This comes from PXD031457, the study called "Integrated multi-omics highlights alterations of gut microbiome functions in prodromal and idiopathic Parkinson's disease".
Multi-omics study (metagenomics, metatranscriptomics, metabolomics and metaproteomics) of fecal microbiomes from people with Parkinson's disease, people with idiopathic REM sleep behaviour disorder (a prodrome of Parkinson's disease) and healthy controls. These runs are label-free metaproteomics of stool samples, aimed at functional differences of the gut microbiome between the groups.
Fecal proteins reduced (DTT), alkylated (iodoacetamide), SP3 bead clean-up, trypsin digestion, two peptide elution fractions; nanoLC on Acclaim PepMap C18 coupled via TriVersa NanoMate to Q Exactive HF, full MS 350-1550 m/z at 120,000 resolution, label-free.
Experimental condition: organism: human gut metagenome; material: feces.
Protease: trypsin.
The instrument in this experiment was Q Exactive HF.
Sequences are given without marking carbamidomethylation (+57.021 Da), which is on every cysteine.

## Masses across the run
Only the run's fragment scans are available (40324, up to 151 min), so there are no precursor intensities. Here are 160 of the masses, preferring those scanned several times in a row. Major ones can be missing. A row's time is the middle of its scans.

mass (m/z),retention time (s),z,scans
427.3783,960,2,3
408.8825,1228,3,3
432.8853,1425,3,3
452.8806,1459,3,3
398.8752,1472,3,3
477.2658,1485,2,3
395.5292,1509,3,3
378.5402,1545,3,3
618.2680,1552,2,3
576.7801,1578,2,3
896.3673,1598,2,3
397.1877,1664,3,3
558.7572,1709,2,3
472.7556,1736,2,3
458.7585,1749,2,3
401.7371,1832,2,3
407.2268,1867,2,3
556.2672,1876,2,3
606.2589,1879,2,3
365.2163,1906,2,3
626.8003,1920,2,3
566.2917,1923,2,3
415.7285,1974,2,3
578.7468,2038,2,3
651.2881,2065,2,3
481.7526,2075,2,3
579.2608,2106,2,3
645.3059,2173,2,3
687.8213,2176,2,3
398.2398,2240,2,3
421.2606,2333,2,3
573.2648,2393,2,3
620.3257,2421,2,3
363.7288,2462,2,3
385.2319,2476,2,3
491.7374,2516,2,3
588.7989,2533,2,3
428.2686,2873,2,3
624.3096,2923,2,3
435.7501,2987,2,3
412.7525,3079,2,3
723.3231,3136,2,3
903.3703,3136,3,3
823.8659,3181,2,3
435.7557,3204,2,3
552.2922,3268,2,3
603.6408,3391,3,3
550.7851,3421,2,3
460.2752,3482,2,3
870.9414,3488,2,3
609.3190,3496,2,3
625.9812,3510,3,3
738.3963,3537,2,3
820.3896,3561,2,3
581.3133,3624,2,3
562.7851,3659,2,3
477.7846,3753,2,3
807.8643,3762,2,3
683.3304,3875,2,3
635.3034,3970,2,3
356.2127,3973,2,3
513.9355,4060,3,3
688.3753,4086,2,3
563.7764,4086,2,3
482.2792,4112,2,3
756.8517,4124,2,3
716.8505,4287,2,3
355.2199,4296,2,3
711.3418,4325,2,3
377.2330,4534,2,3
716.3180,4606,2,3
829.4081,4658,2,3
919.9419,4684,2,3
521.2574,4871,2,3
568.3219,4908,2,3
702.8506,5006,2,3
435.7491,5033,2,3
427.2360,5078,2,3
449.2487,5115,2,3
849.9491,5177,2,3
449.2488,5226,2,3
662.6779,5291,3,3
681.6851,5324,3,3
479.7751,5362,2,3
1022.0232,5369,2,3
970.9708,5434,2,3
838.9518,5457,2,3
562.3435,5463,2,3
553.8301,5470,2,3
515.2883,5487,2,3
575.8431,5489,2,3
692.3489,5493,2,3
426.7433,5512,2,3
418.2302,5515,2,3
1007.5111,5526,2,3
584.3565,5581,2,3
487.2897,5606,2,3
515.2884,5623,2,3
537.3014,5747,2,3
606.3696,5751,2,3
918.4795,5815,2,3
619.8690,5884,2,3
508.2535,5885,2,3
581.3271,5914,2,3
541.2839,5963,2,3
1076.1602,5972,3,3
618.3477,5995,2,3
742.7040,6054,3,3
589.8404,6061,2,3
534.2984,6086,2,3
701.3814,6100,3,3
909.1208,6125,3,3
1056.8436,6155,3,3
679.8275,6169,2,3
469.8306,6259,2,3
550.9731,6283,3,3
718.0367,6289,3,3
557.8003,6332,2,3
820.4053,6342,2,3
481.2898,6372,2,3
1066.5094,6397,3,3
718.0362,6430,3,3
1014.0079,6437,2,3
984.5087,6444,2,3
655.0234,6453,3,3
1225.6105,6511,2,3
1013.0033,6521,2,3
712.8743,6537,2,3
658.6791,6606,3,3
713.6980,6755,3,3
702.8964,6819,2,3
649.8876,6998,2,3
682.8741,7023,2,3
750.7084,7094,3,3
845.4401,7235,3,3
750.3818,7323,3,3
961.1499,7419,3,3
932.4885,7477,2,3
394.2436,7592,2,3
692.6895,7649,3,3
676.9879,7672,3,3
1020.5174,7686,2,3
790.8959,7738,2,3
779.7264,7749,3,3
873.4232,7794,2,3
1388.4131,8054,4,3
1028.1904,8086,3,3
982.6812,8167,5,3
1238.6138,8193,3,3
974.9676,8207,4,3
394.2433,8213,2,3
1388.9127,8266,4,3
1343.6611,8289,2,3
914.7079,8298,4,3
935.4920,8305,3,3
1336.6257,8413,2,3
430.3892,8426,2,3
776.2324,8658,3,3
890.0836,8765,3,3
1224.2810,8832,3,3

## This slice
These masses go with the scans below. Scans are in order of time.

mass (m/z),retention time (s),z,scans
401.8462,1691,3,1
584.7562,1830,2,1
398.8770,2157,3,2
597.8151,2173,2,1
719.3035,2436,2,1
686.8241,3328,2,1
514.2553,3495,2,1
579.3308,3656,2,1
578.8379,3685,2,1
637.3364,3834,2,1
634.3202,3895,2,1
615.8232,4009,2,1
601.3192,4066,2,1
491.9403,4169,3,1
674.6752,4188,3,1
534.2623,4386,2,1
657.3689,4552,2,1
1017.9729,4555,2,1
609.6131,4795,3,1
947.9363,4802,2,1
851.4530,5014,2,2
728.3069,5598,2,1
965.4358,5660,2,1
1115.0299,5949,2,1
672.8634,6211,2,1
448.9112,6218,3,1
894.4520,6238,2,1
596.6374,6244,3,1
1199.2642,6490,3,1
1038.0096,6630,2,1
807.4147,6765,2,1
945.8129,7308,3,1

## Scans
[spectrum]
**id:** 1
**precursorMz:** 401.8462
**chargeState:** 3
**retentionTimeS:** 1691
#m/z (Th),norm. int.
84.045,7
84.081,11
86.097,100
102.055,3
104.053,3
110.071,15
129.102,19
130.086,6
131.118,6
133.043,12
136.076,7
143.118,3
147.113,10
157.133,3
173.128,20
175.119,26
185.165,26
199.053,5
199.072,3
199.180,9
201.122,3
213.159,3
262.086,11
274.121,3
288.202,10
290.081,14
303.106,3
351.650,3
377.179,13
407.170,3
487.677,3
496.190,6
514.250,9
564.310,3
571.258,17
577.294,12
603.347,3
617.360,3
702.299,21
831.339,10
Likeliest peptide: VLCEMGHSDR
Probability: 99%
Peaks accounted for:
84.05,imm(E-H2O)
86.10,imm(L/I)
102.06,imm(E)
104.05,imm(M)
110.07,imm(H)
133.04,imm(C(cam))
175.12,y1
185.17,a2
213.16,b2
262.09,int(CE-CO)
274.12,int(LC)
290.08,int(CE)
351.65,y6++
377.18,y3
407.17,y7-H2O++
487.68,y8-NH3++
496.19,y8++
571.26,y5
702.30,y6
831.34,y7

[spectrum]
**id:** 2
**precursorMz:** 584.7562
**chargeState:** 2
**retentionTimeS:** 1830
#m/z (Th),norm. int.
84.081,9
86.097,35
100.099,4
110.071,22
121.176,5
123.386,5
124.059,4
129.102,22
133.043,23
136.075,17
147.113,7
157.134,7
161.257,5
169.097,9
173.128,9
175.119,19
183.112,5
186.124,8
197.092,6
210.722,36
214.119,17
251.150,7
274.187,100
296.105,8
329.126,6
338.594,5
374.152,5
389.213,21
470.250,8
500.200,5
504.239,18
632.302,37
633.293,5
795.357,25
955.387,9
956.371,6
Likeliest peptide: VNCYGADDVR
Probability: 99%
Peaks accounted for:
133.04,imm(C(cam))
136.08,imm(Y)
175.12,y1
186.12,a2
197.09,b2-NH3
214.12,b2
274.19,y2
374.15,b3
389.21,y3
504.24,y4
632.30,y6
795.36,y7
955.39,y8

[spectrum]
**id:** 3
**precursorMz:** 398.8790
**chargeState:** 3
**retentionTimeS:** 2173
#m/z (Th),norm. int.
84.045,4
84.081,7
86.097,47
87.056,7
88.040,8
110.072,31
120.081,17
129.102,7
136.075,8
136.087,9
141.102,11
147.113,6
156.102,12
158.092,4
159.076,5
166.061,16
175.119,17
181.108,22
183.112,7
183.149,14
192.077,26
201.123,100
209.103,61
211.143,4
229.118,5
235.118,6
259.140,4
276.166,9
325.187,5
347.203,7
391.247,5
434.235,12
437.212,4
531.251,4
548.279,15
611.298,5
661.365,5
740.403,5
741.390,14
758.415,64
Likeliest peptide: DIAHPINSATR
Probability: 99%
Peaks accounted for:
86.10,imm(L/I)
87.06,imm(N)
88.04,a1
110.07,imm(H)
158.09,y1-NH3
159.08,int(SA)
175.12,y1
181.11,int(AH-CO)
183.15,int(PI-CO)
201.12,a2
209.10,int(AH)
211.14,int(PI)
229.12,b2
235.12,int(HP)
259.14,y2-NH3
276.17,y2
325.19,int(PIN)
347.20,y3
434.24,y4
437.21,b4
531.25,y5-NH3
548.28,y5
661.37,y6
740.40,y7-H2O
741.39,y7-NH3
758.42,y7

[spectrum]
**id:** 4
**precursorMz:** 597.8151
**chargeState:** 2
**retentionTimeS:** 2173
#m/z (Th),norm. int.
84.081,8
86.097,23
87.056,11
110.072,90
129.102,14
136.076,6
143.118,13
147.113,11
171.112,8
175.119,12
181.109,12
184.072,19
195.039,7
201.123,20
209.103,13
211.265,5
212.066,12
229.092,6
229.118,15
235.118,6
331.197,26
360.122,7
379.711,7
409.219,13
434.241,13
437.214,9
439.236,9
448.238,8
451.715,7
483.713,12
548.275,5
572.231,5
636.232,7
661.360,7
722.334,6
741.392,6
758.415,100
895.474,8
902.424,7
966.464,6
Same neutral mass as scan 3, in a different charge state and at about the same time. Shared peaks include that scan's b2, b4, y1, y5, y6 and y7.
Likeliest peptide: DIAHPINSATR
Probability: 99%
Peaks accounted for:
86.10,imm(L/I)
87.06,imm(N)
110.07,imm(H)
175.12,y1
181.11,int(AH-CO)
201.12,a2
209.10,int(AH)
229.12,b2
235.12,int(HP)
379.71,y7++
409.22,a4
437.21,b4
439.24,y8-H2O++
448.24,y8++
548.28,y5
661.36,y6
741.39,y7-NH3
758.42,y7
895.47,y8

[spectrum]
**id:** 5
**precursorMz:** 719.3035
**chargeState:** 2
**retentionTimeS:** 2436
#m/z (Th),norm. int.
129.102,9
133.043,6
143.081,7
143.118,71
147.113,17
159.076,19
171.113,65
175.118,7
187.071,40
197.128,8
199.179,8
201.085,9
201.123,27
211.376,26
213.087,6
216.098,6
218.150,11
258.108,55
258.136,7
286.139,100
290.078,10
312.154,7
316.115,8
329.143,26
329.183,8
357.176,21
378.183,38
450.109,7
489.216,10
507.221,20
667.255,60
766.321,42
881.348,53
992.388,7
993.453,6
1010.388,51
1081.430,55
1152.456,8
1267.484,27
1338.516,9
Likeliest peptide: VADAAEDVCECAK
Probability: 99%
Peaks accounted for:
129.10,y1-H2O
133.04,imm(C(cam))
143.08,int(AA)
143.12,a2
147.11,y1
159.08,int(AD-CO)
171.11,b2
187.07,int(AD)
201.09,int(AE)
201.12,y2-NH3
218.15,y2
258.11,int(ADA)
286.14,b3
290.08,int(CE)
316.12,int(AED)
329.14,int(ADAA)
329.18,a4
357.18,b4
378.18,y3
450.11,int(CEC)
489.22,y4-H2O
507.22,y4
667.26,y5
766.32,y6
881.35,y7
992.39,y8-H2O
1010.39,y8
1081.43,y9
1152.46,y10
1267.48,y11
1338.52,y12

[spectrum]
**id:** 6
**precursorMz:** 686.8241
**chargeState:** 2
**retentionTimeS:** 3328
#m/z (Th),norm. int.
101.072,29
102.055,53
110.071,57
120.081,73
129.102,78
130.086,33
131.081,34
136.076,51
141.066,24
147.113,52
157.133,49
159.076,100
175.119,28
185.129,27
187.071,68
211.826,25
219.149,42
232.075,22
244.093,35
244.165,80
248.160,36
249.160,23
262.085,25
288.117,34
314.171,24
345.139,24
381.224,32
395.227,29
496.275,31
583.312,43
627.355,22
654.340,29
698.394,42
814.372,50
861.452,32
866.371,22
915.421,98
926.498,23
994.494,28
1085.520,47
Likeliest peptide: TGEGLTCASTFTK
Probability: 99%
Peaks accounted for:
102.06,imm(E)
120.08,imm(F)
129.10,y1-H2O
130.09,y1-NH3
131.08,a2
141.07,b2-H2O
147.11,y1
159.08,b2
187.07,int(GE)
232.08,int(CA)
244.09,int(GEG)
248.16,y2
262.09,int(TC)
288.12,b3
345.14,b4
395.23,y3
496.28,y4
583.31,y5
654.34,y6
814.37,y7
915.42,y8
1085.52,y10

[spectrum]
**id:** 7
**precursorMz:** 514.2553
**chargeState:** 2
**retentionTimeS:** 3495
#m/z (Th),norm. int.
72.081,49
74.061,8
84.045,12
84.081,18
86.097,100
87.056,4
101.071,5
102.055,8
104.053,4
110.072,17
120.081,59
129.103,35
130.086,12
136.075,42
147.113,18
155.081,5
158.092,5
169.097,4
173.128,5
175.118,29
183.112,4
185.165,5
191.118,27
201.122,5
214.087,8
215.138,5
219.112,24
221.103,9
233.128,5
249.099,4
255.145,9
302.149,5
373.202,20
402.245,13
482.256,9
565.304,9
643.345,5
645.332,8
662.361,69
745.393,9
Likeliest peptide: AFM(ox)PYGGIR
Probability: 99%
Peaks accounted for:
86.10,imm(L/I)
104.05,imm(M)
120.08,imm(F)
136.08,imm(Y)
158.09,y1-NH3
175.12,y1
191.12,a2
219.11,b2
302.15,b3-CH4SO
402.25,y4
482.26,precursor-CH4SO++
565.30,y5
645.33,y6-NH3
662.36,y6
745.39,y7-CH4SO

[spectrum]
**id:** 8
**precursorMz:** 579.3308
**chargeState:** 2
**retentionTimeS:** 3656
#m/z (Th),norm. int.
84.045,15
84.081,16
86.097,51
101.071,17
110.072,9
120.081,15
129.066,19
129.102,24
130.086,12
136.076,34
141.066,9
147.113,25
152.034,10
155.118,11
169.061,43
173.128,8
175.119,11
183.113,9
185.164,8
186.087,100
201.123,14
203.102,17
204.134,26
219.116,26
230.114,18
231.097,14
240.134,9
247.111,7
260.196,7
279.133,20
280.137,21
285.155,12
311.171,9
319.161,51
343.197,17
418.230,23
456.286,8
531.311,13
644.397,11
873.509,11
Likeliest peptide: GQVTQLLVN(deam)GK
Probability: 99%
Peaks accounted for:
84.05,imm(Q-NH3)
84.08,imm(K-NH3)
86.10,imm(L/I)
101.07,imm(Q)
129.10,y1-H2O
130.09,y1-NH3
147.11,y1
169.06,b2-NH3
173.13,int(VT-CO)
183.11,int(VT-H2O)
186.09,b2
201.12,int(VT)
204.13,y2
230.11,int(TQ)
285.16,b3
319.16,y3
343.20,int(TQL)
418.23,y4
456.29,int(TQLL)
531.31,y5
644.40,y6
873.51,y8

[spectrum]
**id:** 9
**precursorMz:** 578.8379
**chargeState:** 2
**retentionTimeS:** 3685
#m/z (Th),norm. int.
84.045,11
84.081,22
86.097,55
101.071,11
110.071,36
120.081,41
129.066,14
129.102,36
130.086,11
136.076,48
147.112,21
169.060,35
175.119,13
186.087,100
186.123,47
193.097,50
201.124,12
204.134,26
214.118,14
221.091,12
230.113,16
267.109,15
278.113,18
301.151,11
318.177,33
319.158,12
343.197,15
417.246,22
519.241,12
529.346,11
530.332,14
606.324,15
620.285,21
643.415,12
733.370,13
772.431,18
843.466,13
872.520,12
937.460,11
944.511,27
Against scan 8, the neutral mass is about 0.99 Da lighter. Shared peaks include scan 8's b2, y1 and y2. Shifted by that mass: that scan's y3 to 318.18, y4 to 417.25, y5 to 530.33, y6 to 643.42, y8 to 872.52.
Likeliest peptide: GQVTQLLVNGK
Probability: 99%
Peaks accounted for:
84.05,imm(Q-NH3)
84.08,imm(K-NH3)
86.10,imm(L/I)
101.07,imm(Q)
129.10,y1-H2O
130.09,y1-NH3
147.11,y1
169.06,b2-NH3
186.09,b2
186.12,y2-H2O
204.13,y2
301.15,y3-NH3
318.18,y3
343.20,int(TQL)
417.25,y4
530.33,y5
643.42,y6
872.52,y8
Likely interfering peptide: GYGFITAEDGK, charge 2, m/z 579.28; its peaks: b2 221.09, b3 278.11, y3 319.16, y5 519.24, y6 620.29, y7 733.37, y9 937.46

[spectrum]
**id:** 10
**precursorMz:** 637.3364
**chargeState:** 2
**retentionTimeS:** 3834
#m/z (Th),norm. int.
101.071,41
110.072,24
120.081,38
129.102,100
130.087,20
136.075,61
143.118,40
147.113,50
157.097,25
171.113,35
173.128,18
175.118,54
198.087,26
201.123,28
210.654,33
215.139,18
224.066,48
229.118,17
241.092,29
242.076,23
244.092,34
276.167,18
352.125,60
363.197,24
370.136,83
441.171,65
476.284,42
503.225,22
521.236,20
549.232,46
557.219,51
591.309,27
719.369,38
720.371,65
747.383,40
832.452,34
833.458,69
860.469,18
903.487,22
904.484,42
Likeliest peptide: VADQISDAVLDK
Probability: 90%
Peaks accounted for:
101.07,imm(Q)
129.10,y1-H2O
130.09,y1-NH3
143.12,a2
147.11,y1
171.11,b2
747.38,y7
860.47,y8

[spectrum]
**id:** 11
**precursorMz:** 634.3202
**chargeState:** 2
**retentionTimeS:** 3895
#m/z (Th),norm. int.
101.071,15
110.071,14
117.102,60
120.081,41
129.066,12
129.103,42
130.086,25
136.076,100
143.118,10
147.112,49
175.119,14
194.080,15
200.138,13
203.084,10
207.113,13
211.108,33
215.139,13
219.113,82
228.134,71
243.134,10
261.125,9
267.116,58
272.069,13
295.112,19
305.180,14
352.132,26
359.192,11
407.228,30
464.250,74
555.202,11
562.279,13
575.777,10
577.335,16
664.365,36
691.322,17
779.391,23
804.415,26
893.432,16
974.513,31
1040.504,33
Likeliest peptide: VQFNN(deam)SIGPYK
Probability: 98%
Peaks accounted for:
101.07,imm(Q)
120.08,imm(F)
129.10,y1-H2O
130.09,y1-NH3
136.08,imm(Y)
147.11,y1
200.14,a2
211.11,b2-NH3
228.13,b2
261.13,int(PY)
407.23,y3
464.25,y4
575.78,y10-H2O++
577.34,y5
664.37,y6
779.39,y7
893.43,y8
1040.50,y9

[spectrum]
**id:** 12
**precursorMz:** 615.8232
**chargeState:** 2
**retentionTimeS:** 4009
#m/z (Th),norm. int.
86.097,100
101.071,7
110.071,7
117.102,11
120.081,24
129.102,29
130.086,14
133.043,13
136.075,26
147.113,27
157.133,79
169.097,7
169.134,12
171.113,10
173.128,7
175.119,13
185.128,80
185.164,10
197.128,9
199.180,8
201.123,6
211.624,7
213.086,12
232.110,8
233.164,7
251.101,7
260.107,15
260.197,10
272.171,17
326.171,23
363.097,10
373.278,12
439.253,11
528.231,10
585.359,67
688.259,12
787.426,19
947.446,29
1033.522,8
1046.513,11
Likeliest peptide: ALVCSDPDLIK
Probability: 99%
Peaks accounted for:
86.10,imm(L/I)
129.10,y1-H2O
130.09,y1-NH3
133.04,imm(C(cam))
147.11,y1
157.13,a2
185.13,b2
213.09,int(DP)
232.11,int(VC-CO)
260.11,int(VC)
260.20,y2
326.17,int(PDL)
363.10,int(CSD)
373.28,y3
439.25,int(PDLI)
585.36,y5
787.43,y7
947.45,y8
1046.51,y9

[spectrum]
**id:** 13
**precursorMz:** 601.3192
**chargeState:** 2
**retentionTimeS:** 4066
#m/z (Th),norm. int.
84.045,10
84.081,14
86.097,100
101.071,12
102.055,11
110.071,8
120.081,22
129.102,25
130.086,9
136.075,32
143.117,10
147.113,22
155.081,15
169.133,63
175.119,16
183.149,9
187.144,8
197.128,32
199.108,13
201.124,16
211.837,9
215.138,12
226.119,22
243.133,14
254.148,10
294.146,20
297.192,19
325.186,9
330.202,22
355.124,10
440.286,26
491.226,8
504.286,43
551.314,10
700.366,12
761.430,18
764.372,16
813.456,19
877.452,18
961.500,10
Likeliest peptide: AGPVLMEPIM(ox)K
Probability: 99%
Peaks accounted for:
84.05,imm(E-H2O)
84.08,imm(K-NH3)
86.10,imm(L/I)
101.07,a2
102.06,imm(E)
129.10,y1-H2O
130.09,y1-NH3
147.11,y1
226.12,b3
254.15,int(GPV)
294.15,y2
297.19,a4
325.19,b4
440.29,y4-CH4SO
504.29,y4
700.37,y6-CH4SO
764.37,y6
813.46,y7-CH4SO
877.45,y7

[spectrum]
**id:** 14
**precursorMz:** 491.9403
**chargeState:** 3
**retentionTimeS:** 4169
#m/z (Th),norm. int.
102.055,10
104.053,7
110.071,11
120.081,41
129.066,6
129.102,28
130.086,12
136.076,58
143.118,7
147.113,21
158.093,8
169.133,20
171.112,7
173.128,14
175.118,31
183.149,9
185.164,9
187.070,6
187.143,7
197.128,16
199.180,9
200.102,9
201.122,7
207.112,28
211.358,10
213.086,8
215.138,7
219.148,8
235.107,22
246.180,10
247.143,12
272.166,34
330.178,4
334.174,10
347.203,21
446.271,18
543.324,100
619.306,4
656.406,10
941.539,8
Likeliest peptide: AYVAQGEVLPVATR
Probability: 99%
Peaks accounted for:
102.06,imm(E)
136.08,imm(Y)
143.12,int(VA-CO)
158.09,y1-NH3
169.13,int(PV-CO)
171.11,int(VA)
175.12,y1
187.07,int(GE)
197.13,int(PV)
200.10,int(AQ)
207.11,a2
235.11,b2
272.17,y5++
330.18,y3-NH3
334.17,b3
347.20,y3
446.27,y4
543.32,y5
656.41,y6
941.54,y9

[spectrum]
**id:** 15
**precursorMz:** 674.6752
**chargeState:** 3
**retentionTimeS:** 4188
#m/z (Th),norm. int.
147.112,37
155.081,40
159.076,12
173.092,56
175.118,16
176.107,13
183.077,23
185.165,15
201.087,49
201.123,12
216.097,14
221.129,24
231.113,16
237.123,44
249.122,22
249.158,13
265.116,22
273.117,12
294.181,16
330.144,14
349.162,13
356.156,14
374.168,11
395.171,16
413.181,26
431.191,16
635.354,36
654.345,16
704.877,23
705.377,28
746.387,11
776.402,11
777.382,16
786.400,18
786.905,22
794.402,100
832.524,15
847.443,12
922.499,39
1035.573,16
Likeliest peptide: EAFTYTGSQIKPTTSNFK at M+2
Probability: 99%
Peaks accounted for:
147.11,y1
159.08,int(TG)
173.09,a2
183.08,b2-H2O
201.09,b2
216.10,int(SQ)
221.13,int(FT-CO)
231.11,int(FT-H2O)
237.12,int(TY-CO)
249.12,int(FT)
265.12,int(TY)
273.12,int(GSQ)
294.18,y2
330.14,b3-H2O
374.17,int(TGSQ)
431.19,b4-H2O
654.35,y12++
704.88,y13++
705.38,y13++ 13C
776.40,y7-H2O
777.38,y7-NH3
786.40,y14++
786.91,y14++ 13C
794.40,y7
922.50,y8
1035.57,y9

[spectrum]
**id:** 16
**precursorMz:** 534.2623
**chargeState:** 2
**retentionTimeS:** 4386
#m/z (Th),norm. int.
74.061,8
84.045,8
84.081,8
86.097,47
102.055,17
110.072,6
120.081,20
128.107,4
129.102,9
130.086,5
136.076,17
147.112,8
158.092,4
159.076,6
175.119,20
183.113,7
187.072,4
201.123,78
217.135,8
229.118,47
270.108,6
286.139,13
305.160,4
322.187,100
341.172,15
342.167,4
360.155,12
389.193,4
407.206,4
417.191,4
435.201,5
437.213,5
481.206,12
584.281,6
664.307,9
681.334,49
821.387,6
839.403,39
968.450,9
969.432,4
Likeliest peptide: VEGTPFDFR
Probability: 99%
Peaks accounted for:
74.06,imm(T)
84.05,imm(E-H2O)
102.06,imm(E)
120.08,imm(F)
158.09,y1-NH3
159.08,int(GT)
175.12,y1
187.07,int(EG)
201.12,a2
229.12,b2
286.14,b3
305.16,y2-NH3
322.19,y2
341.17,y5++
360.16,int(PFD)
437.21,y3
584.28,y4
664.31,y5-NH3
681.33,y5
821.39,y7-H2O
839.40,y7
968.45,y8

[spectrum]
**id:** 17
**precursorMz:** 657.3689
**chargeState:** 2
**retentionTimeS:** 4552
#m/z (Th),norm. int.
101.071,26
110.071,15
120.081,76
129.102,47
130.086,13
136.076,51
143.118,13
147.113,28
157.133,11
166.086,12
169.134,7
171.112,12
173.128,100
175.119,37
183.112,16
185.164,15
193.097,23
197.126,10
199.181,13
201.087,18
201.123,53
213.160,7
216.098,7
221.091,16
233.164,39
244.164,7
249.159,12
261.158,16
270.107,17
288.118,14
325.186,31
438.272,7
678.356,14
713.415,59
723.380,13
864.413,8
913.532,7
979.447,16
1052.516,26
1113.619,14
Likeliest peptide: unidentified

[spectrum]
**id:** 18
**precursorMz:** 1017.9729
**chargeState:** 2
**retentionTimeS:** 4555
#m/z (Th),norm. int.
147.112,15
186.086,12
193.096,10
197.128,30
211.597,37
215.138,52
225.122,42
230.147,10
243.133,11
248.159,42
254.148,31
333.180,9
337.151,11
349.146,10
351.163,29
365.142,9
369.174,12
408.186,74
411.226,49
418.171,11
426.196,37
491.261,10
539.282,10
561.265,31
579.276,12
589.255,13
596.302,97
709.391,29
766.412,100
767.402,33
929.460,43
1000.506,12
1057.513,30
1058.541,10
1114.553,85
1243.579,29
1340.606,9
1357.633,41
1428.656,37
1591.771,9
Likeliest peptide: ELGSGYANEGGAYGLGQYTK
Probability: 99%
Peaks accounted for:
147.11,y1
186.09,int(AN)
215.14,a2
225.12,b2-H2O
230.15,y2-H2O
243.13,b2
248.16,y2
349.15,int(YAN)
365.14,int(GSGY)
369.17,b4-H2O
411.23,y3
426.20,b5-H2O
539.28,y4
579.28,y5-NH3
589.26,b6-H2O
596.30,y5
709.39,y6
766.41,y7
929.46,y8
1000.51,y9
1057.51,y10
1114.55,y11
1243.58,y12
1340.61,y13-NH3
1357.63,y13
1428.66,y14
1591.77,y15

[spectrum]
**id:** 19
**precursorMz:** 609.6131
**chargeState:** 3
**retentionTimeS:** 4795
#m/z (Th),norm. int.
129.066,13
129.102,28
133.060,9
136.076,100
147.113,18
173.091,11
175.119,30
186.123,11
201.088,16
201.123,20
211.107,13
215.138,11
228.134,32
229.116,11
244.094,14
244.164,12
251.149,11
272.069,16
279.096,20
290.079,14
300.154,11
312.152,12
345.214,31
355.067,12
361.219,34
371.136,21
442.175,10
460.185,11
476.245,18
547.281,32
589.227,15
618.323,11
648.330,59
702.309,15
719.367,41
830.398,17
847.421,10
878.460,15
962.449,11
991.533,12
Likeliest peptide: ECVAEIYDQATADSVR
Probability: 99%
Peaks accounted for:
136.08,imm(Y)
173.09,int(AT)
175.12,y1
201.09,int(AE)
244.09,int(DQ)
272.07,b2-H2O
279.10,int(YD)
290.08,b2
300.15,int(VAE)
361.22,y3
371.14,b3-H2O
442.18,b4-H2O
460.19,b4
476.25,y4
547.28,y5
589.23,b5
648.33,y6
702.31,b6
719.37,y7
830.40,y8-NH3
847.42,y8
962.45,y9

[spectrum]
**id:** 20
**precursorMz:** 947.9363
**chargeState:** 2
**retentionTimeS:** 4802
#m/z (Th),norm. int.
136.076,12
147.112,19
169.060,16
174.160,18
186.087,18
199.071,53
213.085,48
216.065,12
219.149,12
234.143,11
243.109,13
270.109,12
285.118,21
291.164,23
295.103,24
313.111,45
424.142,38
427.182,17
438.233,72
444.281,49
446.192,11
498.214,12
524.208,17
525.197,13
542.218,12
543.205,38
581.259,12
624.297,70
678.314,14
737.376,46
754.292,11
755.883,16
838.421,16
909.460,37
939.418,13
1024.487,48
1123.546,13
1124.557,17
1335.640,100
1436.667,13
Likeliest peptide: QGGSETPDVDATLGEFGSK
Probability: 99%
Peaks accounted for:
147.11,y1
169.06,b2-NH3
186.09,b2
213.09,int(PD)
234.14,y2
243.11,b3
291.16,y3
313.11,b4-NH3
427.18,int(PDVD)
438.23,y4
498.21,int(PDVDA)
542.22,b6-H2O
543.21,b6-NH3
624.30,y6
737.38,y7
754.29,b8-H2O
838.42,y8
909.46,y9
939.42,precursor-NH3++
1024.49,y10
1123.55,y11
1124.56,y11 13C
1335.64,y13
1436.67,y14

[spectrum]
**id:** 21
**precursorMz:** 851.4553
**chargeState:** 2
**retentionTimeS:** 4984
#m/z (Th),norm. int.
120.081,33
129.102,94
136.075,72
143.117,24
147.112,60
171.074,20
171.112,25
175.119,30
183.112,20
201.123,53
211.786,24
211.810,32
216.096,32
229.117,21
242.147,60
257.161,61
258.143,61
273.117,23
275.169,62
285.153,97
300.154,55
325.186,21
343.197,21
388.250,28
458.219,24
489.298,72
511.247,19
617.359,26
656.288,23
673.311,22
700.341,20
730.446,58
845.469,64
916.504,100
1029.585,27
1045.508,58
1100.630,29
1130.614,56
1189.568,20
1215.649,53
Likeliest peptide: LGNTTDALADIQTIQK
Probability: 99%
Peaks accounted for:
129.10,y1-H2O
143.12,a2
147.11,y1
171.11,b2
201.12,int(DI-CO)
216.10,int(NT)
229.12,int(DI)
242.15,int(IQ)
257.16,a3
258.14,y2-NH3
273.12,int(GNT)
275.17,y2
285.15,b3
300.15,int(DAL)
325.19,int(IQT-H2O)
343.20,int(IQT)
388.25,y3
458.22,int(DIQT)
489.30,y4
617.36,y5
656.29,b7-NH3
673.31,b7
730.45,y6
845.47,y7
916.50,y8
1029.59,y9
1100.63,y10
1215.65,y11

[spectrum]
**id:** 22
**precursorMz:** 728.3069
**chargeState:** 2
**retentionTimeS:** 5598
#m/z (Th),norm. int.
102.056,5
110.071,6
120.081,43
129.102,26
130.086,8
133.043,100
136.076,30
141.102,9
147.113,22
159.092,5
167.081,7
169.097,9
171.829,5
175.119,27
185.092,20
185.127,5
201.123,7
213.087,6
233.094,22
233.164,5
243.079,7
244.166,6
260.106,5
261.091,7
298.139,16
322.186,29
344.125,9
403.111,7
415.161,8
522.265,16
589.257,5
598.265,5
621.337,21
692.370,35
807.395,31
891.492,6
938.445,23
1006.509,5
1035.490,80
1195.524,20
Likeliest peptide: EMCPMDAVAEFR
Probability: 99%
Peaks accounted for:
102.06,a1
120.08,imm(F)
133.04,imm(C(cam))
175.12,y1
233.09,a2
243.08,b2-H2O
261.09,b2
322.19,y2
344.13,int(PMD)
403.11,b3-H2O
415.16,int(PMDA)
522.27,y4
589.26,y10-H2O++
598.27,y10++
621.34,y5
692.37,y6
807.40,y7
938.45,y8
1035.49,y9
1195.52,y10

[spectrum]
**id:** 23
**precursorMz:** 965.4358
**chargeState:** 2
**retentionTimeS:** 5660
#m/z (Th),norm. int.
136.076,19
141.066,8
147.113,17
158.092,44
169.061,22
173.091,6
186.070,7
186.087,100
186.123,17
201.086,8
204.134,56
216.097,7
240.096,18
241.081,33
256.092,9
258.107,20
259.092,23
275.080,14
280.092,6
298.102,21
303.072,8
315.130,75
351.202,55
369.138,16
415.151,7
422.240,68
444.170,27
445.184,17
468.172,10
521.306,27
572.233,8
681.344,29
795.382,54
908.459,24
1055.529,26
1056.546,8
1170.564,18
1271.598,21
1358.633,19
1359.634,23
Likeliest peptide: NAEEQSTDFINCVAFGK
Probability: 99%
Peaks accounted for:
147.11,y1
158.09,a2
169.06,b2-NH3
173.09,int(AE-CO)
186.09,b2
186.12,y2-H2O
201.09,int(AE)
204.13,y2
216.10,int(QS)
240.10,int(EQ-H2O)
241.08,int(EE-H2O)
258.11,int(EQ)
259.09,int(EE)
275.08,int(NC)
298.10,b3-NH3
315.13,b3
351.20,y3
422.24,y4
444.17,b4
445.18,int(NCVA)
521.31,y5
572.23,b5
681.34,y6
795.38,y7
908.46,y8
1055.53,y9
1056.55,y9 13C
1170.56,y10
1271.60,y11
1358.63,y12
1359.63,y12 13C

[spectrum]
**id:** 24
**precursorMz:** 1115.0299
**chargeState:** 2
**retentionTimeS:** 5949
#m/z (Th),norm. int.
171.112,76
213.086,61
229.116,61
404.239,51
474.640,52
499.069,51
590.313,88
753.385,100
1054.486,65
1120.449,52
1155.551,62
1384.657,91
Likeliest peptide: GLLDPDSFTQTSDVYSENLK
Probability: 90%
Peaks accounted for:
171.11,b2
213.09,int(DP)
229.12,int(LD)
590.31,y5
1155.55,y10
1384.66,y12

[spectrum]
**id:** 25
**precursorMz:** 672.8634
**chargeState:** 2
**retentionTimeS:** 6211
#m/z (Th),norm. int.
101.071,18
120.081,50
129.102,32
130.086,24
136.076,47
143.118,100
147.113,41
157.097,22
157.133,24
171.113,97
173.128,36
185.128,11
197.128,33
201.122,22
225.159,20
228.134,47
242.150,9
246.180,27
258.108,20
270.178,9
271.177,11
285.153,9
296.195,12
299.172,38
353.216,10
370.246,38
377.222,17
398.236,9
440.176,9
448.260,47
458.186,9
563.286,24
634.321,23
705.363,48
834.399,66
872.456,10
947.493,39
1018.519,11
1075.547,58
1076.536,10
Likeliest peptide: GLVGAIEAADAMVK
Probability: 99%
Peaks accounted for:
129.10,y1-H2O
130.09,y1-NH3
143.12,a2
147.11,y1
157.10,int(VG)
157.13,int(AI-CO)
171.11,b2
185.13,int(AI)
228.13,int(VGA)
242.15,int(GAI)
246.18,y2
258.11,int(AAD)
270.18,b3
370.25,a5
377.22,y3
398.24,b5
448.26,y4
563.29,y5
634.32,y6
705.36,y7
834.40,y8
947.49,y9
1018.52,y10
1075.55,y11
1076.54,y11 13C

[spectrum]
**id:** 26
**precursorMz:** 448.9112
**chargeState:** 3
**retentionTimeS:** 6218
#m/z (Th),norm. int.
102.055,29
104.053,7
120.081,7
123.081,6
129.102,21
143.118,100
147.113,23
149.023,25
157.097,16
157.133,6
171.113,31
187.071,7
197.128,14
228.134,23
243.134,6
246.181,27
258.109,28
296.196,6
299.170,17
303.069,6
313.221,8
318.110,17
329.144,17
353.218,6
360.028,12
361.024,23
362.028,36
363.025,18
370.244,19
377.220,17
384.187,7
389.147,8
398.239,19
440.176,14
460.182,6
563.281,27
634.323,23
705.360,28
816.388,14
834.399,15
The same neutral mass as scan 25, in a different charge state and at about the same time. The peaks in common include that scan's b5, y1, y2, y3, y5, y6, y7 and y8.
Likeliest peptide: GLVGAIEAADAMVK
Probability: 99%
Peaks accounted for:
102.06,imm(E)
104.05,imm(M)
129.10,y1-H2O
143.12,a2
147.11,y1
157.10,int(VG)
171.11,b2
187.07,int(AD)
228.13,int(VGA)
243.13,int(IE)
246.18,y2
258.11,int(AAD)
318.11,int(DAM)
329.14,int(AADA)
370.24,a5
377.22,y3
389.15,int(ADAM)
398.24,b5
563.28,y5
634.32,y6
705.36,y7
816.39,y8-H2O
834.40,y8

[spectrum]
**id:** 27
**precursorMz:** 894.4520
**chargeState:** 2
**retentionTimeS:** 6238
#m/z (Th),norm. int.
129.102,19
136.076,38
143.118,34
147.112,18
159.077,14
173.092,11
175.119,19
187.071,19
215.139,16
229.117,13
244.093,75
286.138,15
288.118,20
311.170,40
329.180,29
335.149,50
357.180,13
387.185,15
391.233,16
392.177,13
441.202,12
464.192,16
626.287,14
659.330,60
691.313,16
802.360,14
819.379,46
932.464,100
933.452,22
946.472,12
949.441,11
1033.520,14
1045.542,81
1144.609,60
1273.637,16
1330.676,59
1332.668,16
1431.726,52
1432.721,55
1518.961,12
Likeliest peptide: ADGITGEVLLQNLECR
Probability: 99%
Peaks accounted for:
159.08,a2
175.12,y1
187.07,b2
215.14,int(IT)
229.12,int(EV)
244.09,b3
286.14,int(DGI)
288.12,int(TGE)
329.18,a4
335.15,y2
357.18,b4
387.19,int(DGIT)
464.19,y3
626.29,b7-H2O
691.31,y5
802.36,y6-NH3
819.38,y6
932.46,y7
933.45,y7 13C
1045.54,y8
1144.61,y9
1273.64,y10
1330.68,y11
1431.73,y12
1432.72,y12 13C

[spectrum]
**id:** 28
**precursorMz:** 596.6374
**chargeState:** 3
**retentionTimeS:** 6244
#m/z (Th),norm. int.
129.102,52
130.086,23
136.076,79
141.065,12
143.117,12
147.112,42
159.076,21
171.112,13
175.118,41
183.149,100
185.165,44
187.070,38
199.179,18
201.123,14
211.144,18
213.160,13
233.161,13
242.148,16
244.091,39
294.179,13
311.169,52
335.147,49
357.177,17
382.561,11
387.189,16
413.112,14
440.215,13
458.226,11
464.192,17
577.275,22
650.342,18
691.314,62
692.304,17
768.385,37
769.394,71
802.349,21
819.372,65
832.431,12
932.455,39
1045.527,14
The same neutral mass as scan 27, at another charge and at about the same time. The peaks in common include that scan's b4, y1, y2, y3, y5, y6, y7 and y8.
Likeliest peptide: ADGITGEVLLQNLECR
Probability: 99%
Peaks accounted for:
159.08,a2
175.12,y1
187.07,b2
244.09,b3
335.15,y2
357.18,b4
387.19,int(DGIT)
440.22,b5-H2O
458.23,b5
464.19,y3
577.28,y4
691.31,y5
802.35,y6-NH3
819.37,y6
932.46,y7
1045.53,y8

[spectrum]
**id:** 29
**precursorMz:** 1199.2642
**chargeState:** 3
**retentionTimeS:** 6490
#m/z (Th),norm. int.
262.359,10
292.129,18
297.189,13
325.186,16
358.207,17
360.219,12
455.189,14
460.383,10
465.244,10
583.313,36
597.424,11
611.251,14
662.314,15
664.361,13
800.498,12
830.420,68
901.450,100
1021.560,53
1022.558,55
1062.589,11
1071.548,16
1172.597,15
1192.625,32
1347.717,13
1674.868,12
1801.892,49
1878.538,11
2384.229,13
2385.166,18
Likeliest peptide: AATVSAN(deam)GFYQVPVIASDPQNDGVEFDKGALAAAAK at M+2
Probability: 55%
Peaks accounted for:
292.13,int(YQ)
325.19,b4-H2O
360.22,y4
455.19,int(DPQN)
583.31,int(PVIASD)
800.50,y9
901.45,y18++
1062.59,y11
1192.63,y24++
1347.72,y14
1801.89,y18
2384.23,y24
2385.17,b24-H2O

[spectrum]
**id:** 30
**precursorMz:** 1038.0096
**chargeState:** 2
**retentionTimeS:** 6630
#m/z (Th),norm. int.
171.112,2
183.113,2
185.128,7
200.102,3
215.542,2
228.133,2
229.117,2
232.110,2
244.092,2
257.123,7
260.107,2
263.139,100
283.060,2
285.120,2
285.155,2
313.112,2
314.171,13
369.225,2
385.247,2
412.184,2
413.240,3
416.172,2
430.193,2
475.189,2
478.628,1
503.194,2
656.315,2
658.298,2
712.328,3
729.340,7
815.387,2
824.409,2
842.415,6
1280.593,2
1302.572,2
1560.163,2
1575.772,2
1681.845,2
Likeliest peptide: LAEVSNDIIDQCVAQGVPF
Probability: 90%
Peaks accounted for:
171.11,int(VA)
185.13,b2
200.10,int(AQ)
229.12,int(EV)
232.11,int(CV-CO)
244.09,int(DQ)
257.12,int(AQG)
260.11,int(CV)
263.14,y2
285.16,int(QGV)
314.17,b3
385.25,a4
413.24,b4
416.17,int(VSND)
430.19,int(EVSN)
503.19,int(DQCV)
729.34,b7
824.41,b8-H2O

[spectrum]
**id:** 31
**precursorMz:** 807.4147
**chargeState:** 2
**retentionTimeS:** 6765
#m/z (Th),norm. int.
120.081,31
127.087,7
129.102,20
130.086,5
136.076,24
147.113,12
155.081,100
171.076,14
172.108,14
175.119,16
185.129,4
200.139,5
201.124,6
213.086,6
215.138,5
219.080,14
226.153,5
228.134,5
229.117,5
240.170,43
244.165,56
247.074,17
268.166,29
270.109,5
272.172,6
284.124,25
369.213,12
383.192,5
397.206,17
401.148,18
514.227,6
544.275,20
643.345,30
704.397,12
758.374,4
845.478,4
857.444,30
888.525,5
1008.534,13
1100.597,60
Likeliest peptide: DMPGIPDAIFVVDPK
Probability: 95%
Peaks accounted for:
120.08,imm(F)
129.10,y1-H2O
130.09,y1-NH3
147.11,y1
219.08,a2
226.15,y2-H2O
244.17,y2
247.07,b2
268.17,int(PGI)
284.12,int(PDA)
383.19,int(GIPD)
397.21,int(IPDA)
401.15,b4
514.23,b5
544.28,int(PDAIF)
643.35,int(PDAIFV)
704.40,y6
888.53,y8
1100.60,y10

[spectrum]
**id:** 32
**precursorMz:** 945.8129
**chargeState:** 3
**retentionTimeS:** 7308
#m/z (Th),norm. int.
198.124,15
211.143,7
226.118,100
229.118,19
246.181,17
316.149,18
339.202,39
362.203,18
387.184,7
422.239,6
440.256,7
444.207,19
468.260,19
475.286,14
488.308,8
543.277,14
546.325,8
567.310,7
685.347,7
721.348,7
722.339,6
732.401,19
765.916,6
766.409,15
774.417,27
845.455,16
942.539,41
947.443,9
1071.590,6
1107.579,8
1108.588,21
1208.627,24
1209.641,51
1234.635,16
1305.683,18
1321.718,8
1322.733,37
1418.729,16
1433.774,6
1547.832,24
Likeliest peptide: SDLAGVAASDVANM(ox)VIAYEPIWAIGTGK
Probability: 99%
Peaks accounted for:
316.15,b3
362.20,y4
387.18,b4
444.21,b5
468.26,int(PIWA)
475.29,y5
543.28,b6
546.33,y6
685.35,b8
732.40,y7
942.54,y9
1071.59,y10
1234.64,y11
1305.68,y12

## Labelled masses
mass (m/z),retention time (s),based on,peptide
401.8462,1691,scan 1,VLCEMGHSDR
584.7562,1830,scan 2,VNCYGADDVR
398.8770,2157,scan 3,DIAHPINSATR
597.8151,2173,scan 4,DIAHPINSATR
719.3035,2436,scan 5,VADAAEDVCECAK
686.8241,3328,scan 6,TGEGLTCASTFTK
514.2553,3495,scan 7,AFM(ox)PYGGIR
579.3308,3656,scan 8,GQVTQLLVN(deam)GK
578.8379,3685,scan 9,GQVTQLLVNGK
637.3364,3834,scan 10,VADQISDAVLDK
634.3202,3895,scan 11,VQFNN(deam)SIGPYK
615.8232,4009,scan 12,ALVCSDPDLIK
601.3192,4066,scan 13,AGPVLMEPIM(ox)K
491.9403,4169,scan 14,AYVAQGEVLPVATR
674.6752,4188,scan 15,EAFTYTGSQIKPTTSNFK at M+2
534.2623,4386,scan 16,VEGTPFDFR
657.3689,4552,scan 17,unknown
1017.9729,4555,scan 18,ELGSGYANEGGAYGLGQYTK
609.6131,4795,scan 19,ECVAEIYDQATADSVR
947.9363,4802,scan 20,QGGSETPDVDATLGEFGSK
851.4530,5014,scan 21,LGNTTDALADIQTIQK
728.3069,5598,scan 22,EMCPMDAVAEFR
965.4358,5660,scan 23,NAEEQSTDFINCVAFGK
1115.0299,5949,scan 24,GLLDPDSFTQTSDVYSENLK
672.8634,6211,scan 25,GLVGAIEAADAMVK
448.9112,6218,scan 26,GLVGAIEAADAMVK
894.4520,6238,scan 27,ADGITGEVLLQNLECR
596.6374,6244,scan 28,ADGITGEVLLQNLECR
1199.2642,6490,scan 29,AATVSAN(deam)GFYQVPVIASDPQNDGVEFDKGALAAAAK at M+2 (uncertain)
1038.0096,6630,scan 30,LAEVSNDIIDQCVAQGVPF
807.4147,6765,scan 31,DMPGIPDAIFVVDPK
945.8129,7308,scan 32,SDLAGVAASDVANM(ox)VIAYEPIWAIGTGK